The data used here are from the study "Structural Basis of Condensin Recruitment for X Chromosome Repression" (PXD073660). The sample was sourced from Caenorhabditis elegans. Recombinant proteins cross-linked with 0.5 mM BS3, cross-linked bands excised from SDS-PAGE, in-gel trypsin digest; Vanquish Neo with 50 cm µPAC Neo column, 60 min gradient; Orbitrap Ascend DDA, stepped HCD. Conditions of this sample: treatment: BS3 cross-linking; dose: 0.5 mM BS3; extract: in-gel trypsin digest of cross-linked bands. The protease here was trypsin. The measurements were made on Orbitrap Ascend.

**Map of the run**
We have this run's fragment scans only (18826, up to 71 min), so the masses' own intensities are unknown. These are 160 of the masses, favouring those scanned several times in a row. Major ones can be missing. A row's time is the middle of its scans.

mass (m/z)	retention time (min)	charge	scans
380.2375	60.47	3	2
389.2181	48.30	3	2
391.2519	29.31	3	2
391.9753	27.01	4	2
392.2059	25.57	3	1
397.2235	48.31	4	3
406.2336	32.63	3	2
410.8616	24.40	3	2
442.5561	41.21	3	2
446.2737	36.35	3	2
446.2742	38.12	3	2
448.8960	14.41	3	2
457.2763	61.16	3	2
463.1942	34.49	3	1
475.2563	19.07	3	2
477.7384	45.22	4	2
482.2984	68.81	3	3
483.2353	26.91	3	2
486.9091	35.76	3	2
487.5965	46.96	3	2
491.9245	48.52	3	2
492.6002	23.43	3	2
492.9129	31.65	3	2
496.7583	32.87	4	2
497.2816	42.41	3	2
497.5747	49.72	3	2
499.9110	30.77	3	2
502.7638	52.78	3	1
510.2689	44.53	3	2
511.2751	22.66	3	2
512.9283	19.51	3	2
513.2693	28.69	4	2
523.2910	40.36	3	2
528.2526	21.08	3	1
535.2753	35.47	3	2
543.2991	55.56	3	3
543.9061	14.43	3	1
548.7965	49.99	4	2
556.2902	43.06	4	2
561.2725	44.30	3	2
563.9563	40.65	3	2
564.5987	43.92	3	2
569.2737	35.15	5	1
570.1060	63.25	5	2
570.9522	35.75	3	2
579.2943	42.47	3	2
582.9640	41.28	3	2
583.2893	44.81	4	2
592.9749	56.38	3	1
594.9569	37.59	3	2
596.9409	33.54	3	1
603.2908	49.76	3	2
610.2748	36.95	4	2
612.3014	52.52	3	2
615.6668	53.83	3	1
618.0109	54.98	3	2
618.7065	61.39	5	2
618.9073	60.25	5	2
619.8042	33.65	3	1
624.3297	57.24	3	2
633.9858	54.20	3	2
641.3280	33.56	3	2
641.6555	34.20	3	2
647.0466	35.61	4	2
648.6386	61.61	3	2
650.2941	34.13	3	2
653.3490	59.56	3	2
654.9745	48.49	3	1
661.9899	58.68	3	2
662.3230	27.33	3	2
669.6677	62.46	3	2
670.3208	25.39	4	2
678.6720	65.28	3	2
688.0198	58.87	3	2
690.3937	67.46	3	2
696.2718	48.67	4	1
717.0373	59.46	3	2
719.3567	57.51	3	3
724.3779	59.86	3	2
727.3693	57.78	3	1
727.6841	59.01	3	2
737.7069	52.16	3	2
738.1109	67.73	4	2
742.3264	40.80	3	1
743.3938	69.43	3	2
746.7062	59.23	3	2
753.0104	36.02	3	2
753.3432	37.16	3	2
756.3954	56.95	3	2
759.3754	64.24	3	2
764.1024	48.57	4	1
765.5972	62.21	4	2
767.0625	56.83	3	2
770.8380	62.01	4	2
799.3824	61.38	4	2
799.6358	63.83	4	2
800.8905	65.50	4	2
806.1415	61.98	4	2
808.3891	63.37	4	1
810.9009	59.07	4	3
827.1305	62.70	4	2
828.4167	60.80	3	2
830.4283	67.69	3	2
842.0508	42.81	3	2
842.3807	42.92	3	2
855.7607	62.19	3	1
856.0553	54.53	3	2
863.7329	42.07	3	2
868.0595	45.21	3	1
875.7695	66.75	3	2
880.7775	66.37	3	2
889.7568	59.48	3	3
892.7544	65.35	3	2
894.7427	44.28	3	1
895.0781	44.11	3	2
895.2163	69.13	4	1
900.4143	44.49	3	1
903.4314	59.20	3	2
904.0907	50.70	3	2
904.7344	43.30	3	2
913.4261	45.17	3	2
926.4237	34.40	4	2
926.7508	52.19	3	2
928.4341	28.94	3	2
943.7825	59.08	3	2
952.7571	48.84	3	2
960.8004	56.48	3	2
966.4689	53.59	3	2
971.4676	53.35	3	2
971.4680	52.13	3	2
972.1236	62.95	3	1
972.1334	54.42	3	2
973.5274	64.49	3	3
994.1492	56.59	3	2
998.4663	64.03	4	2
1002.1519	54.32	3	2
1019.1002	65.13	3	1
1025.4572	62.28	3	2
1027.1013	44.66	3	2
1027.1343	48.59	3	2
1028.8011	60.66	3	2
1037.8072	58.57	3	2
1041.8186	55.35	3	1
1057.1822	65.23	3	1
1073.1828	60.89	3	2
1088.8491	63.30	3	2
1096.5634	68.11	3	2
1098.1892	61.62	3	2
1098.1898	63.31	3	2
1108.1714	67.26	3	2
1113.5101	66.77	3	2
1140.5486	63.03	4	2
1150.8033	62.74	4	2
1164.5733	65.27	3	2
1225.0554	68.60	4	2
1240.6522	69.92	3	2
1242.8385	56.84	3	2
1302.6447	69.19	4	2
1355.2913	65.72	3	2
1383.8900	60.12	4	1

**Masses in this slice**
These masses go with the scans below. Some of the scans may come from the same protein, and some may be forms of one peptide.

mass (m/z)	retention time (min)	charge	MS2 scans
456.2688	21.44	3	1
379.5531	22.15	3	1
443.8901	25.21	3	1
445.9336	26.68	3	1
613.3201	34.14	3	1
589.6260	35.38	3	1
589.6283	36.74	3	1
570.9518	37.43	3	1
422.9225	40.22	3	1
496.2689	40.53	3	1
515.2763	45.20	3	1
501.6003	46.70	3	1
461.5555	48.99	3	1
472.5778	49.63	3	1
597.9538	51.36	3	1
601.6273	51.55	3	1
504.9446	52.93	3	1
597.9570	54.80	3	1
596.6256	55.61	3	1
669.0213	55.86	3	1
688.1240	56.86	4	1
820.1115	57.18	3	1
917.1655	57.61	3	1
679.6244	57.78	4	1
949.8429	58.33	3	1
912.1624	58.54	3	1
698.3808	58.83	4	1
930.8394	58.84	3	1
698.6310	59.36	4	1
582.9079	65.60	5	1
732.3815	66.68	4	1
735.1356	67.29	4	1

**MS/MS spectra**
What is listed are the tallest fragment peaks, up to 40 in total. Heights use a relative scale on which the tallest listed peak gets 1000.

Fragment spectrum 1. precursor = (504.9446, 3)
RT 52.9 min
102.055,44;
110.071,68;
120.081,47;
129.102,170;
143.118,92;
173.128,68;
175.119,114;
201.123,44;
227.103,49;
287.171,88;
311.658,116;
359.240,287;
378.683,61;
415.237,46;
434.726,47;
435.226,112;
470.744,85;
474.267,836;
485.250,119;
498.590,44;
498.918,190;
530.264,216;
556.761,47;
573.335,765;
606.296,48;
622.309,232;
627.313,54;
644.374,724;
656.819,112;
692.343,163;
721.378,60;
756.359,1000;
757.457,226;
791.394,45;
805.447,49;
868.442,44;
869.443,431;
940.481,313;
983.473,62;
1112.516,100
Annotation: no ion series assigned
Plausible peptides: unassigned

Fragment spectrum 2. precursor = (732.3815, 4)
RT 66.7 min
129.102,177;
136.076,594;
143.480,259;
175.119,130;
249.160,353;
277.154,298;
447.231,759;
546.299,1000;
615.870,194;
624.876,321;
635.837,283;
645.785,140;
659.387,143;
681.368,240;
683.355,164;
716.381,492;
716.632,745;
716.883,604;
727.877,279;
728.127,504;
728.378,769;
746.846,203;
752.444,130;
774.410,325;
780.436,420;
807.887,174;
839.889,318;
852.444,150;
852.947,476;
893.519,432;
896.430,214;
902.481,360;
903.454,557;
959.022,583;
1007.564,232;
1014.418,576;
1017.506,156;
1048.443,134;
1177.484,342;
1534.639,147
Annotation: 175.119 = y1 | 546.299 = y5 | 615.870 = b11-H2O^2 | 624.876 = b11^2 | 681.368 = b6 | 683.355 = y6 | 716.381 = prec-CH4SO^4 | 716.632 = prec-CH4SO^4+i | 716.883 = prec-CH4SO^4+2i | 727.877 = prec-H2O^4 | 728.127 = prec-NH3^4 | 728.378 = prec-NH3^4+i | 746.846 = y13^2 | 752.444 = a7 | 780.436 = b7 | 807.887 = y14-CH4SO^2 | 839.889 = y14^2 | 893.519 = b8 | 896.430 = y15^2 | 1007.564 = b9 | 1017.506 = y17^2 | 1048.443 = y9
Plausible peptides:
  RPIEANVINKLWM(ox)IALDM(diox)SHGINSR | 0.40
From: Condensin complex subunit 1 (dpy-28, Q9U2M1), if the peptide is right

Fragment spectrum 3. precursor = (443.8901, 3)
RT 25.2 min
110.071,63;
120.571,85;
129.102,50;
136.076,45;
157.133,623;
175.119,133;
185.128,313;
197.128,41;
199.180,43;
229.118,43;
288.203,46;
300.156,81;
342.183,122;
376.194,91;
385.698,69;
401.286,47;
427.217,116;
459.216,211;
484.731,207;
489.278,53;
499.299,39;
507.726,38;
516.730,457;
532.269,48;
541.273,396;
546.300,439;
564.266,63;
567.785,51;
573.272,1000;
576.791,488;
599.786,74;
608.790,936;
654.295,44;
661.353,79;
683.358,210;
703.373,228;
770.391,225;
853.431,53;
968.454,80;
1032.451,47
Annotation: 110.071 = imm(H) | 157.133 = a2 | 175.119 = y1 | 185.128 = b2 | 229.118 = int LD | 300.156 = int ALD | 342.183 = y6^2 | 376.194 = y3 | 385.698 = y7^2 | 427.217 = y8-CH4SO^2 | 459.216 = y8^2 | 484.731 = y9-CH4SO^2 | 489.278 = y4 | 507.726 = y9-H2O^2 | 516.730 = y9^2 | 541.273 = y10-CH4SO^2 | 546.300 = y5 | 564.266 = y10-H2O^2 | 573.272 = y10^2 | 576.791 = y11-CH4SO^2 | 599.786 = y11-H2O^2 | 608.790 = y11^2 | 683.358 = y6 | 770.391 = y7 | 853.431 = y8-CH4SO | 968.454 = y9-CH4SO | 1032.451 = y9
Plausible peptides:
  IALDM(ox)SHGINSR | 0.99
From: Condensin complex subunit 1 (dpy-28, Q9U2M1)

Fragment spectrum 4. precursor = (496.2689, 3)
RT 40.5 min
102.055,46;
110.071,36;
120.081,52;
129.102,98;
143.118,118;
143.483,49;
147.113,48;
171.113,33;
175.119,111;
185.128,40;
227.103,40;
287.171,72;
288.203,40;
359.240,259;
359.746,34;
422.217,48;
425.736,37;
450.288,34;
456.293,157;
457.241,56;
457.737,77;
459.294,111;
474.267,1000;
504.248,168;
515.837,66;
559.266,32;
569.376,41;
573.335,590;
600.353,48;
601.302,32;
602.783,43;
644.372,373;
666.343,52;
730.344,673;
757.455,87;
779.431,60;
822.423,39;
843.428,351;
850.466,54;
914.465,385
Annotation: 102.055 = imm(E) | 143.118 = int AV-CO | 171.113 = int AV | 175.119 = y1 | 185.128 = int LA | 227.103 = int PE | 287.171 = y5^2 | 288.203 = y2 | 359.240 = y3 | 422.217 = b7^2 | 457.241 = y4-NH3 | 457.737 = b8^2 | 474.267 = y4 | 504.248 = b4 | 573.335 = y5 | 601.302 = b5 | 644.372 = y6 | 666.343 = b6-CH4SO | 730.344 = b6 | 757.455 = y7 | 779.431 = b7-CH4SO | 843.428 = b7 | 850.466 = b8-CH4SO | 914.465 = b8
Plausible peptides:
  KLM(ox)DPELAVDALR | 0.99
From: Condensin complex subunit 1 (dpy-28, Q9U2M1)

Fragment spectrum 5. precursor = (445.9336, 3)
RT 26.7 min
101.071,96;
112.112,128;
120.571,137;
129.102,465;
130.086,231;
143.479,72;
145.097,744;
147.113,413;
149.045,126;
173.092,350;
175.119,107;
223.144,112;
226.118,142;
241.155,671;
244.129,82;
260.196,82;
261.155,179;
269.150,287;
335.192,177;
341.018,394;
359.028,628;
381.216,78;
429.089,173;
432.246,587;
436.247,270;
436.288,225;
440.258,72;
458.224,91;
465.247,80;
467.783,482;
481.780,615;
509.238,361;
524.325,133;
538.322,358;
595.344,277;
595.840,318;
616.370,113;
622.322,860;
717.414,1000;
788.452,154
Annotation: 129.102 = y1-H2O | 130.086 = y1-NH3 | 147.113 = y1 | 244.129 = y2-NH3 | 261.155 = y2 | 432.246 = b7^2 | 440.258 = prec-NH3^3 | 481.780 = b8^2 | 538.322 = b9^2 | 595.344 = b10^2
Plausible peptides:
  (+26)-RRPIEANVINK | 0.25
From: Condensin complex subunit 1 (dpy-28, Q9U2M1), if the peptide is right

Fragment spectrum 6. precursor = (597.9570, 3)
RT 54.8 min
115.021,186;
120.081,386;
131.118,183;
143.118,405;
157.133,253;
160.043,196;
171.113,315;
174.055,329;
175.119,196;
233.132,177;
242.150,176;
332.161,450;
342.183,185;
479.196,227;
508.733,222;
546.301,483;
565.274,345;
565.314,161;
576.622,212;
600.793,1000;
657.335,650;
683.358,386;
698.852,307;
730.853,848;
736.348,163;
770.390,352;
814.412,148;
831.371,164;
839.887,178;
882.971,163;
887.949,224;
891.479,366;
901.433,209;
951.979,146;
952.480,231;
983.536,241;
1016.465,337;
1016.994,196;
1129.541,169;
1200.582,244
Compared with scan 3, this peptide measures about 462.20 Da heavier. The peaks in common include that scan's y1, y5, y6, y6^2 and y7. Shifted by that mass, divided by the ion's charge: scan 3's y11^2 to 839.887 (y14^2 here).
Annotation: 143.118 = int GI-CO | 171.113 = int GI | 175.119 = y1 | 332.161 = b2 | 342.183 = y6^2 | 479.196 = b3 | 508.733 = y9^2 | 546.301 = y5 | 565.274 = y10^2 | 576.622 = prec-CH4SO^3 | 600.793 = y11^2 | 657.335 = y12^2 | 683.358 = y6 | 698.852 = y13-CH4SO^2 | 730.853 = y13^2 | 770.390 = y7 | 831.371 = y14-NH3^2 | 839.887 = y14^2 | 901.433 = y8 | 1016.465 = y9 | 1129.541 = y10 | 1200.582 = y11
Plausible peptides:
  LW(diox)M(ox)IALDMSHGINSR | 0.90
From: Condensin complex subunit 1 (dpy-28, Q9U2M1)

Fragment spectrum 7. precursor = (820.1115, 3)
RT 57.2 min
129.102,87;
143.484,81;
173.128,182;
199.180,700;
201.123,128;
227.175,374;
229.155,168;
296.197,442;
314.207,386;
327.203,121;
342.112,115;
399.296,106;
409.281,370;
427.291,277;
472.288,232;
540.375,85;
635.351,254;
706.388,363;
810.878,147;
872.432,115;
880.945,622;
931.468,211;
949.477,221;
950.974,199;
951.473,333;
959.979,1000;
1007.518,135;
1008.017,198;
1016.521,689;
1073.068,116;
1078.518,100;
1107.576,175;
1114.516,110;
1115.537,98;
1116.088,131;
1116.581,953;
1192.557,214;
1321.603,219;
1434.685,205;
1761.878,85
Annotation: 173.128 = int IS-CO | 199.180 = a2 | 201.123 = int IS | 227.175 = b2 | 229.155 = y2 | 296.197 = b3-H2O | 314.207 = b3 | 327.203 = int PTK | 399.296 = a4 | 409.281 = b4-H2O | 427.291 = b4 | 472.288 = y4 | 540.375 = b5 | 635.351 = y5 | 706.388 = y6 | 872.432 = y15-NH3^2 | 880.945 = y15^2 | 931.468 = y16^2 | 949.477 = y8 | 950.974 = y17-H2O^2 | 951.473 = y17-NH3^2 | 959.979 = y17^2 | 1007.518 = y18-H2O^2 | 1008.017 = y18-NH3^2 | 1016.521 = y18^2 | 1073.068 = y19^2 | 1078.518 = y9 | 1107.576 = y20-H2O^2 | 1116.581 = y20^2 | 1192.557 = y10 | 1321.603 = y11 | 1434.685 = y12
Plausible peptides:
  IISILGTPTKLENEQDAYSRPL | 0.99
From: Condensin complex subunit 1 (dpy-28, Q9U2M1)

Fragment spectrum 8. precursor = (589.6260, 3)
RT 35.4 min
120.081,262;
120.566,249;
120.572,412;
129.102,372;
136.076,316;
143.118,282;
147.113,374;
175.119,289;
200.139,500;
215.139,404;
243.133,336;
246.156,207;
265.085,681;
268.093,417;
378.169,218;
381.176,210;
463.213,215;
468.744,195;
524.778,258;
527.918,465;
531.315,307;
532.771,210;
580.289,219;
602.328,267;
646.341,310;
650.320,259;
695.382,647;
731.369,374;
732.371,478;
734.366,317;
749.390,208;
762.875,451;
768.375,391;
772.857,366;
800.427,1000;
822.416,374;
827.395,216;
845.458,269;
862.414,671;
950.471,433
Annotation: 120.081 = imm(F) | 129.102 = y1-H2O | 136.076 = imm(Y) | 147.113 = y1 | 215.139 = a2 | 243.133 = b2 | 762.875 = y12^2 | 827.395 = y13^2
Plausible peptides:
  LENEQD(cam)AYSRPLFK | 0.20
  LENE(cam)QDAYSRPLFK | 0.15
These differ only in where the modification sits.
From: Condensin complex subunit 1 (dpy-28, Q9U2M1), if the peptide is right

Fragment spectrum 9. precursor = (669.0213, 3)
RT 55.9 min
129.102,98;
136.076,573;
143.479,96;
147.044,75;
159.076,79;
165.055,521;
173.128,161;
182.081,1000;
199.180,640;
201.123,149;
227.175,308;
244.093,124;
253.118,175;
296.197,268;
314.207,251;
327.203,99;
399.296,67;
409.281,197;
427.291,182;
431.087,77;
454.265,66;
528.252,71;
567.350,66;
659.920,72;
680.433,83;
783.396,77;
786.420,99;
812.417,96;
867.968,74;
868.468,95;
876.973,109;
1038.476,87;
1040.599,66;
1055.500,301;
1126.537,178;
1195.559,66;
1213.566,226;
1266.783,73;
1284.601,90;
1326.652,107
Against scan 7, the neutral mass is about 453.27 Da lighter. Shared peaks include that scan's b2, b3 and b4. Moved by the same mass: that scan's y5 to 182.081 (y1 here), y6 to 253.118 (y2 here).
Annotation: 136.076 = imm(Y) | 159.076 = int GT | 173.128 = int IS-CO | 182.081 = y1 | 199.180 = a2 | 201.123 = int IS | 227.175 = b2 | 244.093 = int EN | 253.118 = y2 | 296.197 = b3-H2O | 314.207 = b3 | 327.203 = int PTK | 399.296 = a4 | 409.281 = b4-H2O | 427.291 = b4 | 680.433 = b7-H2O | 867.968 = b16-H2O^2 | 868.468 = b16-NH3^2 | 876.973 = b16^2
Plausible peptides:
  IISILGTPTKLENEQDAY | 0.90
From: Condensin complex subunit 1 (dpy-28, Q9U2M1)

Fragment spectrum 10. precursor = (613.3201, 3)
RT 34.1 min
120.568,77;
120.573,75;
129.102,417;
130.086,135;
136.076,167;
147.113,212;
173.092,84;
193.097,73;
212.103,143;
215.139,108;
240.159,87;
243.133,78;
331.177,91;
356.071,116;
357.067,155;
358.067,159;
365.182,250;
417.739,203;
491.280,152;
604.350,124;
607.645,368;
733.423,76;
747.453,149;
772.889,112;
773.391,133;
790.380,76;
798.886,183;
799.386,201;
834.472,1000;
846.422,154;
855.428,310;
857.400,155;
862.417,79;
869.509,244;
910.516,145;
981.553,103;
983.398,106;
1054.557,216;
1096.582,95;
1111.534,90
Annotation: 129.102 = y1-H2O | 130.086 = y1-NH3 | 136.076 = imm(Y) | 147.113 = y1 | 491.280 = y8^2 | 607.645 = prec-NH3^3 | 747.453 = y6 | 772.889 = b13^2 | 773.391 = b13^2+i | 790.380 = y13-NH3^2 | 798.886 = y13^2 | 799.386 = y13^2+i | 846.422 = b14^2 | 855.428 = y14^2 | 857.400 = b7 | 910.516 = y7 | 981.553 = y8 | 1096.582 = y9
Plausible peptides:
  KLENEQDAYSRPLFK | 0.99
From: Condensin complex subunit 1 (dpy-28, Q9U2M1)

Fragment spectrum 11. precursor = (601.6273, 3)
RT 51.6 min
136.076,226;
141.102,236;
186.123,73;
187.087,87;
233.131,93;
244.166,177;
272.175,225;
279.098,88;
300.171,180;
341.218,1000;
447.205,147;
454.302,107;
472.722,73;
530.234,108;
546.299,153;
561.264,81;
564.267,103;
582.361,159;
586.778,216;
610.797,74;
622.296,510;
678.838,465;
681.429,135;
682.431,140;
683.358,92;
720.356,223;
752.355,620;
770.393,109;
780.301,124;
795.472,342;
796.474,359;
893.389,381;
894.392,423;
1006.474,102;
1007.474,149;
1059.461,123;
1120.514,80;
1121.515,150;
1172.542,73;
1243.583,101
Annotation: no ion series assigned
Plausible peptides: no peptide assigned

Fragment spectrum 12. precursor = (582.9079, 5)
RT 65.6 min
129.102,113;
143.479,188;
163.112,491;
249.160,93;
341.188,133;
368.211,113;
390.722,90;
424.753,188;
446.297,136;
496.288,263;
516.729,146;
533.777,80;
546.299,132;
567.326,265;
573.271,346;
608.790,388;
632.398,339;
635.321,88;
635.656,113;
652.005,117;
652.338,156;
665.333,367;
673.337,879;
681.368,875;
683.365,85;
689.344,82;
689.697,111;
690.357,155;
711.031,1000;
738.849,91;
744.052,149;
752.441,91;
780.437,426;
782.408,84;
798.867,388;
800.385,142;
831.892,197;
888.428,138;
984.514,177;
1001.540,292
Against scan 3, this peptide measures about 1580.85 Da heavier. The peaks in common include scan 3's y5, y9^2, y10^2 and y11^2.
Annotation: 341.188 = b6^2 | 390.722 = b7^2 | 496.288 = b4 | 516.729 = y9^2 | 546.299 = y5 | 567.326 = b5 | 573.271 = y10^2 | 608.790 = y11^2 | 635.321 = y16^3 | 635.656 = y16^3+i | 665.333 = y12^2 | 673.337 = y17^3 | 681.368 = b6 | 711.031 = y18^3 | 738.849 = y13^2 | 744.052 = y19^3 | 752.441 = a7 | 780.437 = b7 | 831.892 = y14^2 | 888.428 = y15^2
Plausible peptides:
  RPIEANVINKLWM(ox)IALDM(ox)SHGINSR | 0.99
From: Condensin complex subunit 1 (dpy-28, Q9U2M1)

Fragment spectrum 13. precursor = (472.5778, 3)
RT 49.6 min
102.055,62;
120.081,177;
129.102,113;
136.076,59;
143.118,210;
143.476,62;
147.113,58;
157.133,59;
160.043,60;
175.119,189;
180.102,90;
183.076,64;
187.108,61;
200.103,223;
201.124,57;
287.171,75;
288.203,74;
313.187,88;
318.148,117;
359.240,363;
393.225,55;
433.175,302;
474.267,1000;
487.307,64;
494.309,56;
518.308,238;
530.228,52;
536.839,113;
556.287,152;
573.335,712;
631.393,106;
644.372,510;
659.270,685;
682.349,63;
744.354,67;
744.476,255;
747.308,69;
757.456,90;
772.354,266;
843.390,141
Relative to scan 4, the neutral mass is about 71.07 Da lighter. The peaks in common include scan 4's y1, y2, y3, y4, y5, y5^2, y6 and y7. Moved by the same mass: that scan's b4 to 433.175 (b3 here), b5 to 530.228 (b4 here), b6 to 659.270 (b5 here), b7 to 772.354 (b6 here), b8 to 843.390 (b7 here).
Annotation: 102.055 = imm(E) | 143.118 = a1 | 175.119 = y1 | 287.171 = y5^2 | 288.203 = y2 | 318.148 = b2 | 359.240 = y3 | 433.175 = b3 | 474.267 = y4 | 530.228 = b4 | 573.335 = y5 | 644.372 = y6 | 659.270 = b5 | 744.354 = a6 | 757.456 = y7 | 772.354 = b6 | 843.390 = b7
Plausible peptides:
  (cam)-LM(ox)DPELAVDALR | 0.90
From: Condensin complex subunit 1 (dpy-28, Q9U2M1)

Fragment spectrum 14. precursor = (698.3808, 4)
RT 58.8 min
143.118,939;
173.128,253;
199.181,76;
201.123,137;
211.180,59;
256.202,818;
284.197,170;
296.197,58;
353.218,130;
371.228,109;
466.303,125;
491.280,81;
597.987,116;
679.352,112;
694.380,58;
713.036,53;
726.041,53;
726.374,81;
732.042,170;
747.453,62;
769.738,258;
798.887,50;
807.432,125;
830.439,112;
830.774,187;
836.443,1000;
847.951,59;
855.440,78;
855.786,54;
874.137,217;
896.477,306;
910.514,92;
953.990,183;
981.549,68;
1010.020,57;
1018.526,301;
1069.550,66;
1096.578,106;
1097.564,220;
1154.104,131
Compared with scan 10, this peptide measures about 952.56 Da heavier. The peaks in common include that scan's y6, y7, y8, y8^2, y9 and y13^2.
Annotation: 143.118 = a1 | 173.128 = int IS-CO | 201.123 = int IS | 256.202 = a2 | 284.197 = b2 | 353.218 = b3-H2O | 371.228 = b3 | 466.303 = b4-H2O | 491.280 = y8^2 | 679.352 = y17^3 | 713.036 = y18^3 | 732.042 = y19^3 | 747.453 = y6 | 769.738 = y20^3 | 798.887 = y13^2 | 807.432 = y21^3 | 836.443 = y22^3 | 874.137 = y23^3 | 896.477 = b16-H2O^2 | 910.514 = y7 | 981.549 = y8 | 1010.020 = y17-NH3^2 | 1018.526 = y17^2 | 1096.578 = y9 | 1097.564 = y19^2 | 1154.104 = y20^2
Plausible peptides:
  (cam)-IISILGTPTKLENEQDAYSRPLFK | 0.80
From: Condensin complex subunit 1 (dpy-28, Q9U2M1), if the peptide is right

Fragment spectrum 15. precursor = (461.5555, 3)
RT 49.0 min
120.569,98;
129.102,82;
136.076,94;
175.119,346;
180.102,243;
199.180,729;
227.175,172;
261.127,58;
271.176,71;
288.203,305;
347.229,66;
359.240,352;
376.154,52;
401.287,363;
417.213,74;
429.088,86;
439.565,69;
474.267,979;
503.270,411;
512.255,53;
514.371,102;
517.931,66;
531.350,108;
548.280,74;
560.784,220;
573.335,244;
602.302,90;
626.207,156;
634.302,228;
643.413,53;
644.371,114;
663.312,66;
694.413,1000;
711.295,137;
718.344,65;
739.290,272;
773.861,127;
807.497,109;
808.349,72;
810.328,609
Relative to scan 13, the neutral mass is about 33.07 Da lighter. The peaks in common include scan 13's y1, y2, y3, y4, y5 and y6. Moved by the same mass: scan 13's b5 to 626.207, b6 to 739.290, b7 to 810.328.
Annotation: 175.119 = y1 | 261.127 = b2 | 271.176 = y2-NH3 | 288.203 = y2 | 359.240 = y3 | 474.267 = y4 | 573.335 = y5 | 626.207 = b5 | 644.371 = y6 | 711.295 = a6 | 739.290 = b6 | 810.328 = b7
Plausible peptides:
  LM(ox)DPELAVDALR with an aluminium ion in place of three protons (+23.958 Da); the site is not settled | 0.90
From: Condensin complex subunit 1 (dpy-28, Q9U2M1)

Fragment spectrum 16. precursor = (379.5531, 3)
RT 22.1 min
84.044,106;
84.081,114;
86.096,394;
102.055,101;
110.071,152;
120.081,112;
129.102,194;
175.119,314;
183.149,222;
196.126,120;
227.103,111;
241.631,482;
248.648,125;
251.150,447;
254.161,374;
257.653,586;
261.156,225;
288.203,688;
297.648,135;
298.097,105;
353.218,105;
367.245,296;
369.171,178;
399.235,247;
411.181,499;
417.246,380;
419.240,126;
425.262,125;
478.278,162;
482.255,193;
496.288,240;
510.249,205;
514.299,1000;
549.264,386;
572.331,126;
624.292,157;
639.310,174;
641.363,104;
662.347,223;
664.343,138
Annotation: 84.044 = imm(E-H2O) | 84.081 = imm(K-NH3) | 86.096 = imm(L/I) | 102.055 = imm(E) | 129.102 = y1-H2O | 175.119 = b3-H2O^2 | 248.648 = b4^2 | 254.161 = b2 | 261.156 = y2 | 367.245 = b3 | 478.278 = b4-H2O | 496.288 = b4 | 641.363 = y6 | 664.343 = b6
Plausible peptides:
  RPIEAN(-nh3)VINK | 0.45
From: Condensin complex subunit 1 (dpy-28, Q9U2M1), if the peptide is right

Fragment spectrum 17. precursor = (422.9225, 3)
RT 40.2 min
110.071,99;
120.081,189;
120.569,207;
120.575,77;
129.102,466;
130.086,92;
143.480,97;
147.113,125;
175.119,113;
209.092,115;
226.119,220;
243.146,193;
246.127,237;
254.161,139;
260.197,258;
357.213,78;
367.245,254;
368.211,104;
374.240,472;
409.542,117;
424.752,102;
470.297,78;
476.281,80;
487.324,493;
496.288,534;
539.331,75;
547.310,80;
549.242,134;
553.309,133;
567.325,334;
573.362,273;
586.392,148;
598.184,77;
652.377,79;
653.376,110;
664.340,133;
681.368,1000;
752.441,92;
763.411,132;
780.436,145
Compared with scan 12, this peptide measures about 1643.76 Da lighter. The peaks in common include that scan's b4, b5, b6 and b7.
Annotation: 175.119 = b3-H2O^2 | 243.146 = int NK | 254.161 = b2 | 260.197 = y2 | 357.213 = y3-NH3 | 367.245 = b3 | 374.240 = y3 | 470.297 = y4-NH3 | 487.324 = y4 | 496.288 = b4 | 539.331 = a5 | 567.325 = b5 | 586.392 = y5 | 653.376 = a6 | 664.340 = b6-NH3 | 681.368 = b6 | 752.441 = a7 | 763.411 = b7-NH3 | 780.436 = b7
Plausible peptides:
  RPIEANVINKL | 0.99
From: Condensin complex subunit 1 (dpy-28, Q9U2M1)

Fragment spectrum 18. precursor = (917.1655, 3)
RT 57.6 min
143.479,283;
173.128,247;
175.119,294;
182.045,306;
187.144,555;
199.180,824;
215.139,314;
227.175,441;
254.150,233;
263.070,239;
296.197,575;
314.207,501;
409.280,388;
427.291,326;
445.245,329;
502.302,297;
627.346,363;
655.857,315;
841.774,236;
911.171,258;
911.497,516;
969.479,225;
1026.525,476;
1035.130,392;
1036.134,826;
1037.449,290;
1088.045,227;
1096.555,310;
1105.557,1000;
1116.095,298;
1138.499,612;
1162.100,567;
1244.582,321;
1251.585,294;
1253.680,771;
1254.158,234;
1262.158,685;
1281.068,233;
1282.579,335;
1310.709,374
Annotation: 199.180 = a2 | 227.175 = b2 | 296.197 = b3-H2O | 314.207 = b3 | 409.280 = b4-H2O | 427.291 = b4 | 502.302 = y4-H2O | 841.774 = y22^3 | 969.479 = y16-NH3^2 | 1026.525 = y17^2 | 1096.555 = y19-H2O^2 | 1105.557 = y19^2 | 1162.100 = y20^2 | 1262.158 = y22^2
Plausible peptides:
  IISILGTPTKLENEQDAYSRP(ox)LFK | 0.25
  IISILGTP(ox)TKLENEQDAYSRPLFK | 0.10
These differ only in where the modification sits.
From: Condensin complex subunit 1 (dpy-28, Q9U2M1), if the peptide is right

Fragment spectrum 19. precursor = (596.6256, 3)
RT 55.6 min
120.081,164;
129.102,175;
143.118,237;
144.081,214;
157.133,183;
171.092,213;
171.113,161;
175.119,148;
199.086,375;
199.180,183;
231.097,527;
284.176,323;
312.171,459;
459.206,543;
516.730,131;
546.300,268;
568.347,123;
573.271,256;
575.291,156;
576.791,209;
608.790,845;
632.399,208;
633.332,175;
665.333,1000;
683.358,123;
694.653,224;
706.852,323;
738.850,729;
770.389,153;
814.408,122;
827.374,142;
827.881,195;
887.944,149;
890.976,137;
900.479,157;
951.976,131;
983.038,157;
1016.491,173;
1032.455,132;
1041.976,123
Against scan 6, this peptide measures about 3.99 Da lighter. Recurring here: scan 6's y1, y5, y6 and y7.
Annotation: 175.119 = y1 | 459.206 = b3 | 516.730 = y9^2 | 546.300 = y5 | 573.271 = y10^2 | 575.291 = prec-CH4SO^3 | 576.791 = y11-CH4SO^2 | 608.790 = y11^2 | 633.332 = y12-CH4SO^2 | 665.333 = y12^2 | 683.358 = y6 | 770.389 = y7 | 1032.455 = y9
Plausible peptides:
  (fo)-LWMIALDM(ox)SHGINSR | 0.85
From: Condensin complex subunit 1 (dpy-28, Q9U2M1)

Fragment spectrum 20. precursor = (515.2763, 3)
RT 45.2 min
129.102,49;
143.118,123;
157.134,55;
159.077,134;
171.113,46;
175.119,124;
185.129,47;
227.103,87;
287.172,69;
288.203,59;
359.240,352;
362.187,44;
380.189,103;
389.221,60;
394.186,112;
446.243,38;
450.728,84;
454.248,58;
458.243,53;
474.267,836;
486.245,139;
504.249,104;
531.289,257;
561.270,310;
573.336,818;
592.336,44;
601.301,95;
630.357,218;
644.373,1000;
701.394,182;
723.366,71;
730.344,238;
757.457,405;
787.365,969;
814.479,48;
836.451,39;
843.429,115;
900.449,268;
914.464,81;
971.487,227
Compared with scan 4, the neutral mass is about 57.02 Da heavier. Shared peaks include scan 4's y1, y2, y3, y4, y5, y5^2, y6 and y7. Shifted by that mass, divided by the ion's charge: that scan's b6 to 787.365, b7 to 900.449, b7^2 to 450.728, b8 to 971.487, b8^2 to 486.245.
Annotation: 143.118 = int AV-CO | 157.134 = int LA-CO | 171.113 = int AV | 175.119 = y1 | 185.129 = int LA | 287.172 = y5^2 | 288.203 = y2 | 359.240 = y3 | 389.221 = b3 | 394.186 = b6^2 | 450.728 = b7^2 | 474.267 = y4 | 486.245 = b8^2 | 504.249 = b4 | 573.336 = y5 | 601.301 = b5 | 644.373 = y6 | 723.366 = b6-CH4SO | 757.457 = y7 | 787.365 = b6 | 836.451 = b7-CH4SO | 900.449 = b7 | 971.487 = b8
Plausible peptides:
  KLM(ox)DPE(cam)LAVDALR | 0.50
  KLM(ox)D(cam)PELAVDALR | 0.20
These differ only in where the modification sits.
From: Condensin complex subunit 1 (dpy-28, Q9U2M1), if the peptide is right

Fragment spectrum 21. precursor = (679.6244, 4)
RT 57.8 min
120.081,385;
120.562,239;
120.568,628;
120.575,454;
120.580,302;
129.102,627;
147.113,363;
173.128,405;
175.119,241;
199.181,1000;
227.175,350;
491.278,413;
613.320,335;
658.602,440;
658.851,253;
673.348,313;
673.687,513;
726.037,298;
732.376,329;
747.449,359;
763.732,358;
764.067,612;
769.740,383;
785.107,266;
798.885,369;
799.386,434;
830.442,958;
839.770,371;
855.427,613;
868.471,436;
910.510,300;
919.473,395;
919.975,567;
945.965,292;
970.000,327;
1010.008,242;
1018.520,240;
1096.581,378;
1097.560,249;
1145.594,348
Relative to scan 10, this peptide measures about 877.53 Da heavier. The peaks in common include that scan's y1, y6, y7, y8^2, y9, y13^2 and y14^2.
Annotation: 120.081 = imm(F) | 129.102 = y1-H2O | 147.113 = y1 | 199.181 = a2 | 227.175 = b2 | 491.278 = y8^2 | 613.320 = y15^3 | 747.449 = y6 | 769.740 = y20^3 | 798.885 = y13^2 | 799.386 = y13^2+i | 830.442 = y22^3 | 855.427 = y14^2 | 910.510 = y7 | 919.473 = y15^2 | 919.975 = y15^2+i | 970.000 = y16^2 | 1010.008 = y17-NH3^2 | 1018.520 = y17^2 | 1096.581 = y9 | 1097.560 = y19^2 | 1145.594 = y20-NH3^2
Plausible peptides:
  IIS(-h2o)ILGTPTKLENEQDAYSRPLFK | 0.70
  IISILGT(-h2o)PTKLENEQDAYSRPLFK | 0.15
These differ only in where the modification sits.
From: Condensin complex subunit 1 (dpy-28, Q9U2M1)

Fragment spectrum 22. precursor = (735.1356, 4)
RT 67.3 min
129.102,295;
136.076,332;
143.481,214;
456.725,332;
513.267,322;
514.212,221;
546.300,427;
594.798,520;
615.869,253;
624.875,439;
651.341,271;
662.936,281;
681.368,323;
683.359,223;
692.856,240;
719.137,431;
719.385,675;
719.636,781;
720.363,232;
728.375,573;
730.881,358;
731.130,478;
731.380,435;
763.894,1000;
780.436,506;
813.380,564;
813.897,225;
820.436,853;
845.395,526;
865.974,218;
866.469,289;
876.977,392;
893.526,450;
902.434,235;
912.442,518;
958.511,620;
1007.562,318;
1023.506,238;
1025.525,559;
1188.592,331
Annotation: no ion series assigned
Plausible peptides: no reliable match

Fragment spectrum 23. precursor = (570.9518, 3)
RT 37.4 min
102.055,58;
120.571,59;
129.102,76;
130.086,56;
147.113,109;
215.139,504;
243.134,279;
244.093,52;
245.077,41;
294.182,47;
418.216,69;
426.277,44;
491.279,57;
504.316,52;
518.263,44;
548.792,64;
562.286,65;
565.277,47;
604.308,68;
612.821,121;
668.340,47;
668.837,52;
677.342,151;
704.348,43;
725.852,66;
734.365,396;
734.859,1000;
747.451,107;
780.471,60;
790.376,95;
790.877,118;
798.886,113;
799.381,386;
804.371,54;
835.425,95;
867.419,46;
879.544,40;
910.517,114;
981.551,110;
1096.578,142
Compared with scan 10, this peptide measures about 127.10 Da lighter. The peaks in common include scan 10's y1, y6, y7, y8, y8^2 and y9.
Annotation: 102.055 = imm(E) | 129.102 = y1-H2O | 130.086 = y1-NH3 | 147.113 = y1 | 215.139 = a2 | 243.134 = b2 | 244.093 = int QD | 245.077 = int EN(deam) | 294.182 = y2 | 491.279 = y8^2 | 504.316 = y4 | 548.792 = y9^2 | 565.277 = prec-NH3^3 | 604.308 = y10-NH3^2 | 612.821 = y10^2 | 668.340 = y11-H2O^2 | 668.837 = y11-H2O^2+i | 677.342 = y11^2 | 725.852 = y12-H2O^2 | 734.859 = y12^2 | 747.451 = y6 | 790.376 = y13-H2O^2 | 790.877 = y13-H2O^2+i | 799.381 = y13^2 | 910.517 = y7 | 981.551 = y8 | 1096.578 = y9
Plausible peptides:
  LEN(deam)EQDAYSRPLFK | 0.65
  LENEQDAYSRPLFK at M+1 | 0.30
A deamidated peptide is hard to tell from a heavier isotope of the unmodified one.
From: Condensin complex subunit 1 (dpy-28, Q9U2M1)

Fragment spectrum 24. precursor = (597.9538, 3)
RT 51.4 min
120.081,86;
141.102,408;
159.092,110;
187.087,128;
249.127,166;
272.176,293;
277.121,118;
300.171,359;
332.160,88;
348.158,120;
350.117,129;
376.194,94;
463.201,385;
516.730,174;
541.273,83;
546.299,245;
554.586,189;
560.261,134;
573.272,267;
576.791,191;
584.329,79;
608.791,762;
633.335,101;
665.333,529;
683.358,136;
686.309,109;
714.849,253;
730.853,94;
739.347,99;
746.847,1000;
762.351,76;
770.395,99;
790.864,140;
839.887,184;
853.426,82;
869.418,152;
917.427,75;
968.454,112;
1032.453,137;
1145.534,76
The same precursor as scan 6, but 3 min earlier. A modification may sit on another residue here, which would move the fragments between the two sites. Shared peaks include that scan's y5, y6, y7 and y14^2.
Annotation: 159.092 = imm(W) | 249.127 = int M(diox)I-CO | 272.176 = a2 | 277.121 = int M(diox)I | 300.171 = b2 | 348.158 = int M(diox)IA | 350.117 = int WM(diox) | 376.194 = y3 | 463.201 = b3 | 516.730 = y9^2 | 541.273 = y10-CH4SO^2 | 546.299 = y5 | 560.261 = y14^3 | 573.272 = y10^2 | 576.791 = y11-CH4SO^2 | 608.791 = y11^2 | 633.335 = y12-CH4SO^2 | 665.333 = y12^2 | 683.358 = y6 | 714.849 = y13-CH4SO^2 | 746.847 = y13^2 | 770.395 = y7 | 839.887 = y14^2 | 853.426 = y8-CH4SO | 917.427 = y8 | 968.454 = y9-CH4SO | 1032.453 = y9 | 1145.534 = y10
Plausible peptides:
  LWM(diox)IALDM(ox)SHGINSR | 0.80
  LW(diox)MIALDM(ox)SHGINSR | 0.10
These differ only in where the modification sits.
From: Condensin complex subunit 1 (dpy-28, Q9U2M1)

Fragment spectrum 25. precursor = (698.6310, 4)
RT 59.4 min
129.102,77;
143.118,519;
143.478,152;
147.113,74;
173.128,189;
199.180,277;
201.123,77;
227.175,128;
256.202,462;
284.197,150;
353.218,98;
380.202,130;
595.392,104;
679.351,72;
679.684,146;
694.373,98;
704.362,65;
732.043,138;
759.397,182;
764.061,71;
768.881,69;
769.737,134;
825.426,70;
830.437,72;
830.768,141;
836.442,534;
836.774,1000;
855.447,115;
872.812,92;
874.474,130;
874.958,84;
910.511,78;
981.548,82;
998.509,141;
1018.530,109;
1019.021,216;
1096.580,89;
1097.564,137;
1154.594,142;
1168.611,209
Annotation: no ion series assigned
Plausible peptides: unassigned

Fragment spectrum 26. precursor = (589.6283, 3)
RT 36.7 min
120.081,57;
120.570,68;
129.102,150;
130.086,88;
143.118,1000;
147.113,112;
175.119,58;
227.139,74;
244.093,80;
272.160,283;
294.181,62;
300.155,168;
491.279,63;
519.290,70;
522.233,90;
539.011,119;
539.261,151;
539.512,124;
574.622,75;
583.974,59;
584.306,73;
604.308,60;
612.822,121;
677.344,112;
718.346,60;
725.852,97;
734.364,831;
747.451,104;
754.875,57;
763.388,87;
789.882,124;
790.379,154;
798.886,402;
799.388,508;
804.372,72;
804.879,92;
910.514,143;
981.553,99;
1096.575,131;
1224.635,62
Against scan 10, this peptide measures about 71.08 Da lighter. The peaks in common include that scan's y1, y6, y7, y8, y8^2, y9 and y13^2.
Annotation: 120.081 = imm(F) | 129.102 = y1-H2O | 130.086 = y1-NH3 | 143.118 = a1 | 147.113 = y1 | 244.093 = int EN | 272.160 = a2 | 294.181 = y2 | 300.155 = b2 | 491.279 = y8^2 | 604.308 = y10-NH3^2 | 612.822 = y10^2 | 677.344 = y11^2 | 725.852 = y12-NH3^2 | 734.364 = y12^2 | 747.451 = y6 | 789.882 = y13-H2O^2 | 790.379 = y13-NH3^2 | 798.886 = y13^2 | 799.388 = y13^2+i | 910.514 = y7 | 981.553 = y8 | 1096.575 = y9 | 1224.635 = y10
Plausible peptides:
  (cam)-LENEQDAYSRPLFK | 0.60
  LE(cam)NEQDAYSRPLFK | 0.10
These differ only in where the modification sits.
From: Condensin complex subunit 1 (dpy-28, Q9U2M1), if the peptide is right

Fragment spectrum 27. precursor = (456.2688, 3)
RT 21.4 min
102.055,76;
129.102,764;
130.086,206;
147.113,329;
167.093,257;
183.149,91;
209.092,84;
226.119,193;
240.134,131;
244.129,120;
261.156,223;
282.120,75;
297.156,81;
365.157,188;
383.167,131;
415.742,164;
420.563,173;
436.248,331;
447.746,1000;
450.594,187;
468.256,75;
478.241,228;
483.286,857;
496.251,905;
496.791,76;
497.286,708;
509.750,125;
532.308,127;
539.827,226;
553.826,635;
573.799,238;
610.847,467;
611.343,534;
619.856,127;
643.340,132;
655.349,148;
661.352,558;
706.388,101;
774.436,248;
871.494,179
Annotation: 102.055 = imm(E) | 129.102 = y1-H2O | 130.086 = y1-NH3 | 147.113 = y1 | 244.129 = y2-NH3 | 261.156 = y2 | 447.746 = b7^2 | 450.594 = prec-NH3^3 | 497.286 = b8^2 | 553.826 = b9^2 | 610.847 = b10^2 | 611.343 = b10^2+i
Plausible peptides:
  (cam)-RRPIEANVINK | 0.15
  RRPIE(cam)ANVINK | 0.15
These differ only in where the modification sits.
From: Condensin complex subunit 1 (dpy-28, Q9U2M1), if the peptide is right

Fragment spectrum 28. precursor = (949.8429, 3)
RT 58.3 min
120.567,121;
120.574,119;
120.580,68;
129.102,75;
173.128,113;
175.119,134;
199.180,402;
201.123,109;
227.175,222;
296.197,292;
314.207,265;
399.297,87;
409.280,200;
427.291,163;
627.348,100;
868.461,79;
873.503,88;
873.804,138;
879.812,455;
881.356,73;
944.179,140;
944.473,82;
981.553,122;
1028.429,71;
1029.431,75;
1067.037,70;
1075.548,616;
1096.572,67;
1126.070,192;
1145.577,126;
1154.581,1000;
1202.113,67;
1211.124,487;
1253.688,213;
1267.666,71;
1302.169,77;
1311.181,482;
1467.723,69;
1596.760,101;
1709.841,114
Annotation: 129.102 = y1-H2O | 173.128 = int IS-CO | 199.180 = a2 | 201.123 = int IS | 227.175 = b2 | 296.197 = b3-H2O | 314.207 = b3 | 399.297 = a4 | 409.280 = b4-H2O | 427.291 = b4 | 944.179 = prec-NH3^3 | 981.553 = y8 | 1067.037 = y17-NH3^2 | 1075.548 = y17^2 | 1096.572 = y9 | 1126.070 = y18^2 | 1145.577 = y19-H2O^2 | 1154.581 = y19^2 | 1202.113 = y20-H2O^2 | 1211.124 = y20^2 | 1267.666 = y21^2 | 1302.169 = y22-H2O^2 | 1311.181 = y22^2 | 1467.723 = y12 | 1596.760 = y13 | 1709.841 = y14
Plausible peptides:
  IISILGTPTK(glut)LENEQDAYSRPLFK | 0.35
From: Condensin complex subunit 1 (dpy-28, Q9U2M1), if the peptide is right

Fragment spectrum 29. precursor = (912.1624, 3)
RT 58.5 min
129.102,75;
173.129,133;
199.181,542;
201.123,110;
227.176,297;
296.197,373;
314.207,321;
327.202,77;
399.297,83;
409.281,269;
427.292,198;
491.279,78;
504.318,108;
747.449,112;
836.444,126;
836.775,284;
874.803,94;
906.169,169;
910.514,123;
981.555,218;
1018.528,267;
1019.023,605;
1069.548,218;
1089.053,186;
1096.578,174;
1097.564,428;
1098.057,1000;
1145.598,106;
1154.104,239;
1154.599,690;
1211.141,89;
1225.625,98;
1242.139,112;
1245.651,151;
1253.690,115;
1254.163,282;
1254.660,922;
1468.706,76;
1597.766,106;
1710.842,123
Relative to scan 7, the neutral mass is about 276.15 Da heavier. Recurring here: scan 7's b2, b3 and b4. Shifted by that mass, divided by the ion's charge: that scan's y8 to 1225.625 (y10 here), y10 to 1468.706 (y12 here), y11 to 1597.766 (y13 here), y12 to 1710.842 (y14 here), y15^2 to 1019.023 (y17^2 here).
Annotation: 129.102 = y1-H2O | 173.129 = int IS-CO | 199.181 = a2 | 201.123 = int IS | 227.176 = b2 | 296.197 = b3-H2O | 314.207 = b3 | 327.202 = int PTK | 399.297 = a4 | 409.281 = b4-H2O | 427.292 = b4 | 491.279 = y8^2 | 504.318 = y4 | 747.449 = y6 | 836.775 = y22^3 | 906.169 = prec-H2O^3 | 910.514 = y7 | 981.555 = y8 | 1019.023 = y17^2 | 1069.548 = y18^2 | 1089.053 = y19-H2O^2 | 1096.578 = y9 | 1098.057 = y19^2 | 1145.598 = y20-H2O^2 | 1154.599 = y20^2 | 1211.141 = y21^2 | 1225.625 = y10 | 1245.651 = y22-H2O^2 | 1254.660 = y22^2 | 1468.706 = y12 | 1597.766 = y13 | 1710.842 = y14
Plausible peptides:
  IISILGTPTKLENEQ(deam)DAYSRPLFK | 0.90
  IISILGTPTKLEN(deam)EQDAYSRPLFK | 0.10
These differ only in where the modification sits.
From: Condensin complex subunit 1 (dpy-28, Q9U2M1)

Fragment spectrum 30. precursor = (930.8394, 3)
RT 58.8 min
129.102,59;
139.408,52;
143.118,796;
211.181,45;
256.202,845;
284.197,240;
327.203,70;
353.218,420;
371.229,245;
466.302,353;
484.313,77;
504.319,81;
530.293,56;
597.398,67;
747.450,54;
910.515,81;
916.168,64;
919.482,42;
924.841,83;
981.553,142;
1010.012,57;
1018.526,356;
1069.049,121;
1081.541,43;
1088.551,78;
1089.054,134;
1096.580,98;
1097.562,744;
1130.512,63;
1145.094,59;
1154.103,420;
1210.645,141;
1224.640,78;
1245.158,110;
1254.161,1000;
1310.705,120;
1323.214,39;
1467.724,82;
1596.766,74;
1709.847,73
Compared with scan 29, this peptide measures about 56.03 Da heavier. Recurring here: that scan's y4, y6, y7, y8 and y9. Moved by the same mass, divided by the ion's charge: scan 29's y18^2 to 1097.562 (y19^2 here).
Annotation: 129.102 = y1-H2O | 143.118 = a1 | 256.202 = a2 | 284.197 = b2 | 327.203 = int PTK | 353.218 = b3-H2O | 371.229 = b3 | 466.302 = b4-H2O | 484.313 = b4 | 504.319 = y4 | 597.398 = b5 | 747.450 = y6 | 910.515 = y7 | 919.482 = y15^2 | 924.841 = prec-H2O^3 | 981.553 = y8 | 1010.012 = y17-NH3^2 | 1018.526 = y17^2 | 1069.049 = y18^2 | 1088.551 = y19-H2O^2 | 1089.054 = y19-NH3^2 | 1096.580 = y9 | 1097.562 = y19^2 | 1145.094 = y20-H2O^2 | 1154.103 = y20^2 | 1210.645 = y21^2 | 1224.640 = y10 | 1245.158 = y22-H2O^2 | 1254.161 = y22^2 | 1310.705 = y23^2 | 1467.724 = y12 | 1596.766 = y13 | 1709.847 = y14
Plausible peptides:
  (cam)-IISILGTPTKLENEQDAYSRPLFK | 0.85
From: Condensin complex subunit 1 (dpy-28, Q9U2M1)

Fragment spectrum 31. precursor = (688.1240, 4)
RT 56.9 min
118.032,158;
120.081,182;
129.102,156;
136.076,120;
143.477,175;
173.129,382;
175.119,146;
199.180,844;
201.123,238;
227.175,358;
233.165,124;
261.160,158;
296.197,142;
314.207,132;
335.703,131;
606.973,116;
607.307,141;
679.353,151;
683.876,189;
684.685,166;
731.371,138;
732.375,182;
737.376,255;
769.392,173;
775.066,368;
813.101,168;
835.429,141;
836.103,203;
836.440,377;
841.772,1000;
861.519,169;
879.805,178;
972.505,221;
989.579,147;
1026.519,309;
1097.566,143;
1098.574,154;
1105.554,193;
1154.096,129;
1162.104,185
Annotation: 120.081 = imm(F) | 129.102 = y1-H2O | 136.076 = imm(Y) | 173.129 = int IS-CO | 199.180 = a2 | 201.123 = int IS | 227.175 = b2 | 233.165 = int LF-CO | 261.160 = int LF | 296.197 = b3-H2O | 314.207 = b3 | 683.876 = prec-NH3^4 | 684.685 = y17^3 | 737.376 = y19^3 | 775.066 = y20^3 | 841.772 = y22^3 | 1026.519 = y17^2 | 1105.554 = y19^2 | 1162.104 = y20^2
Plausible peptides:
  IISILGTPTKLENEQDAYSRP(ox)LFK | 0.20
  IISILGTP(ox)TKLENEQDAYSRPLFK | 0.15
These differ only in where the modification sits.
From: Condensin complex subunit 1 (dpy-28, Q9U2M1), if the peptide is right

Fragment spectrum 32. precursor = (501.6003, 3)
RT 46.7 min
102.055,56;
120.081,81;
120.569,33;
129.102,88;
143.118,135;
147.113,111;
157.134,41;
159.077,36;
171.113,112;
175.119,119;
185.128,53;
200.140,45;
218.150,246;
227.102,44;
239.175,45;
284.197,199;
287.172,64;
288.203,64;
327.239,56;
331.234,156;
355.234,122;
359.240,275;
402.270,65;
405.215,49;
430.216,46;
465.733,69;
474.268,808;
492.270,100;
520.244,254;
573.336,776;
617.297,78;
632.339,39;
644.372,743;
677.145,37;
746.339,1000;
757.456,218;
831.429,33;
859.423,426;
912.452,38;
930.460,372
Relative to scan 4, the neutral mass is about 15.99 Da heavier. The peaks in common include that scan's y1, y2, y3, y4, y5, y5^2, y6 and y7. Moved by the same mass, divided by the ion's charge: that scan's b4 to 520.244, b5 to 617.297, b6 to 746.339, b7 to 859.423, b7^2 to 430.216.
Annotation: 102.055 = imm(E) | 143.118 = int AV-CO | 157.134 = int LA-CO | 171.113 = int AV | 175.119 = y1 | 185.128 = int LA | 227.102 = int PE | 284.197 = int LAV | 287.172 = y5^2 | 288.203 = y2 | 359.240 = y3 | 405.215 = b3 | 430.216 = b7^2 | 465.733 = b8^2 | 474.268 = y4 | 520.244 = b4 | 573.336 = y5 | 617.297 = b5 | 644.372 = y6 | 746.339 = b6 | 757.456 = y7 | 831.429 = a7 | 859.423 = b7 | 912.452 = b8-H2O | 930.460 = b8
Plausible peptides:
  KLM(diox)DPELAVDALR | 0.90
From: Condensin complex subunit 1 (dpy-28, Q9U2M1)

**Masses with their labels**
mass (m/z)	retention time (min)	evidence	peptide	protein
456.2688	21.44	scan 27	(cam)-RRPIEANVINK (only a guess)	dpy-28, if the peptide is right
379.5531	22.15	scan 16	RPIEAN(-nh3)VINK (only a guess)	dpy-28, if the peptide is right
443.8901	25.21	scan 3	IALDM(ox)SHGINSR	dpy-28
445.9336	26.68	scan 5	(+26)-RRPIEANVINK (only a guess)	dpy-28, if the peptide is right
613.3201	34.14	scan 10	KLENEQDAYSRPLFK	dpy-28
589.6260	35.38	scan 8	LENEQD(cam)AYSRPLFK (only a guess)	dpy-28, if the peptide is right
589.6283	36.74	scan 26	(cam)-LENEQDAYSRPLFK (uncertain)	dpy-28, if the peptide is right
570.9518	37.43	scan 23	LEN(deam)EQDAYSRPLFK (uncertain)	dpy-28
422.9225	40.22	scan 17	RPIEANVINKL	dpy-28
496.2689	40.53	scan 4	KLM(ox)DPELAVDALR	dpy-28
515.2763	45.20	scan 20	KLM(ox)DPE(cam)LAVDALR (uncertain)	dpy-28, if the peptide is right
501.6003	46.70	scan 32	KLM(diox)DPELAVDALR	dpy-28
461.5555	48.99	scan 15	LM(ox)DPELAVDALR and an aluminium ion in place of three protons (+23.958 Da), position not fixed by the fragments	dpy-28
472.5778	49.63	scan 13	(cam)-LM(ox)DPELAVDALR	dpy-28
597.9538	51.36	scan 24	LWM(diox)IALDM(ox)SHGINSR (site uncertain)	dpy-28
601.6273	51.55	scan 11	unknown	-
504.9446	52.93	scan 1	unknown	-
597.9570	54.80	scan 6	LW(diox)M(ox)IALDMSHGINSR	dpy-28
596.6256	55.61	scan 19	(fo)-LWMIALDM(ox)SHGINSR	dpy-28
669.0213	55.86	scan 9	IISILGTPTKLENEQDAY	dpy-28
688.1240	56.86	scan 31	IISILGTPTKLENEQDAYSRP(ox)LFK (only a guess)	dpy-28, if the peptide is right
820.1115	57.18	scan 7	IISILGTPTKLENEQDAYSRPL	dpy-28
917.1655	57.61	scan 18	IISILGTPTKLENEQDAYSRP(ox)LFK (only a guess)	dpy-28, if the peptide is right
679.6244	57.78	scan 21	IIS(-h2o)ILGTPTKLENEQDAYSRPLFK (site uncertain)	dpy-28
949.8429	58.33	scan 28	IISILGTPTK(glut)LENEQDAYSRPLFK (only a guess)	dpy-28, if the peptide is right
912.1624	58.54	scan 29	IISILGTPTKLENEQ(deam)DAYSRPLFK (site uncertain)	dpy-28
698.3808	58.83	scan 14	(cam)-IISILGTPTKLENEQDAYSRPLFK (uncertain)	dpy-28, if the peptide is right
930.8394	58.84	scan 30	(cam)-IISILGTPTKLENEQDAYSRPLFK	dpy-28
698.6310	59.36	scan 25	unknown	-
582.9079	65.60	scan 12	RPIEANVINKLWM(ox)IALDM(ox)SHGINSR	dpy-28
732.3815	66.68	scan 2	RPIEANVINKLWM(ox)IALDM(diox)SHGINSR (only a guess)	dpy-28, if the peptide is right
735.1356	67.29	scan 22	unknown	-

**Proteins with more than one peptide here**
- Scans 3, 4, 6, 7, 9, 10, 12, 13, 15, 17, 19, 21, 23, 24, 29, 30 and 32: 11 peptides of Condensin complex subunit 1 (dpy-28, Q9U2M1). These scans cover residues 827-851 and 882-918 of its 1499 residues. Scans 2, 5, 8, 14, 16, 18, 20, 26, 27, 28 and 31 may belong here too.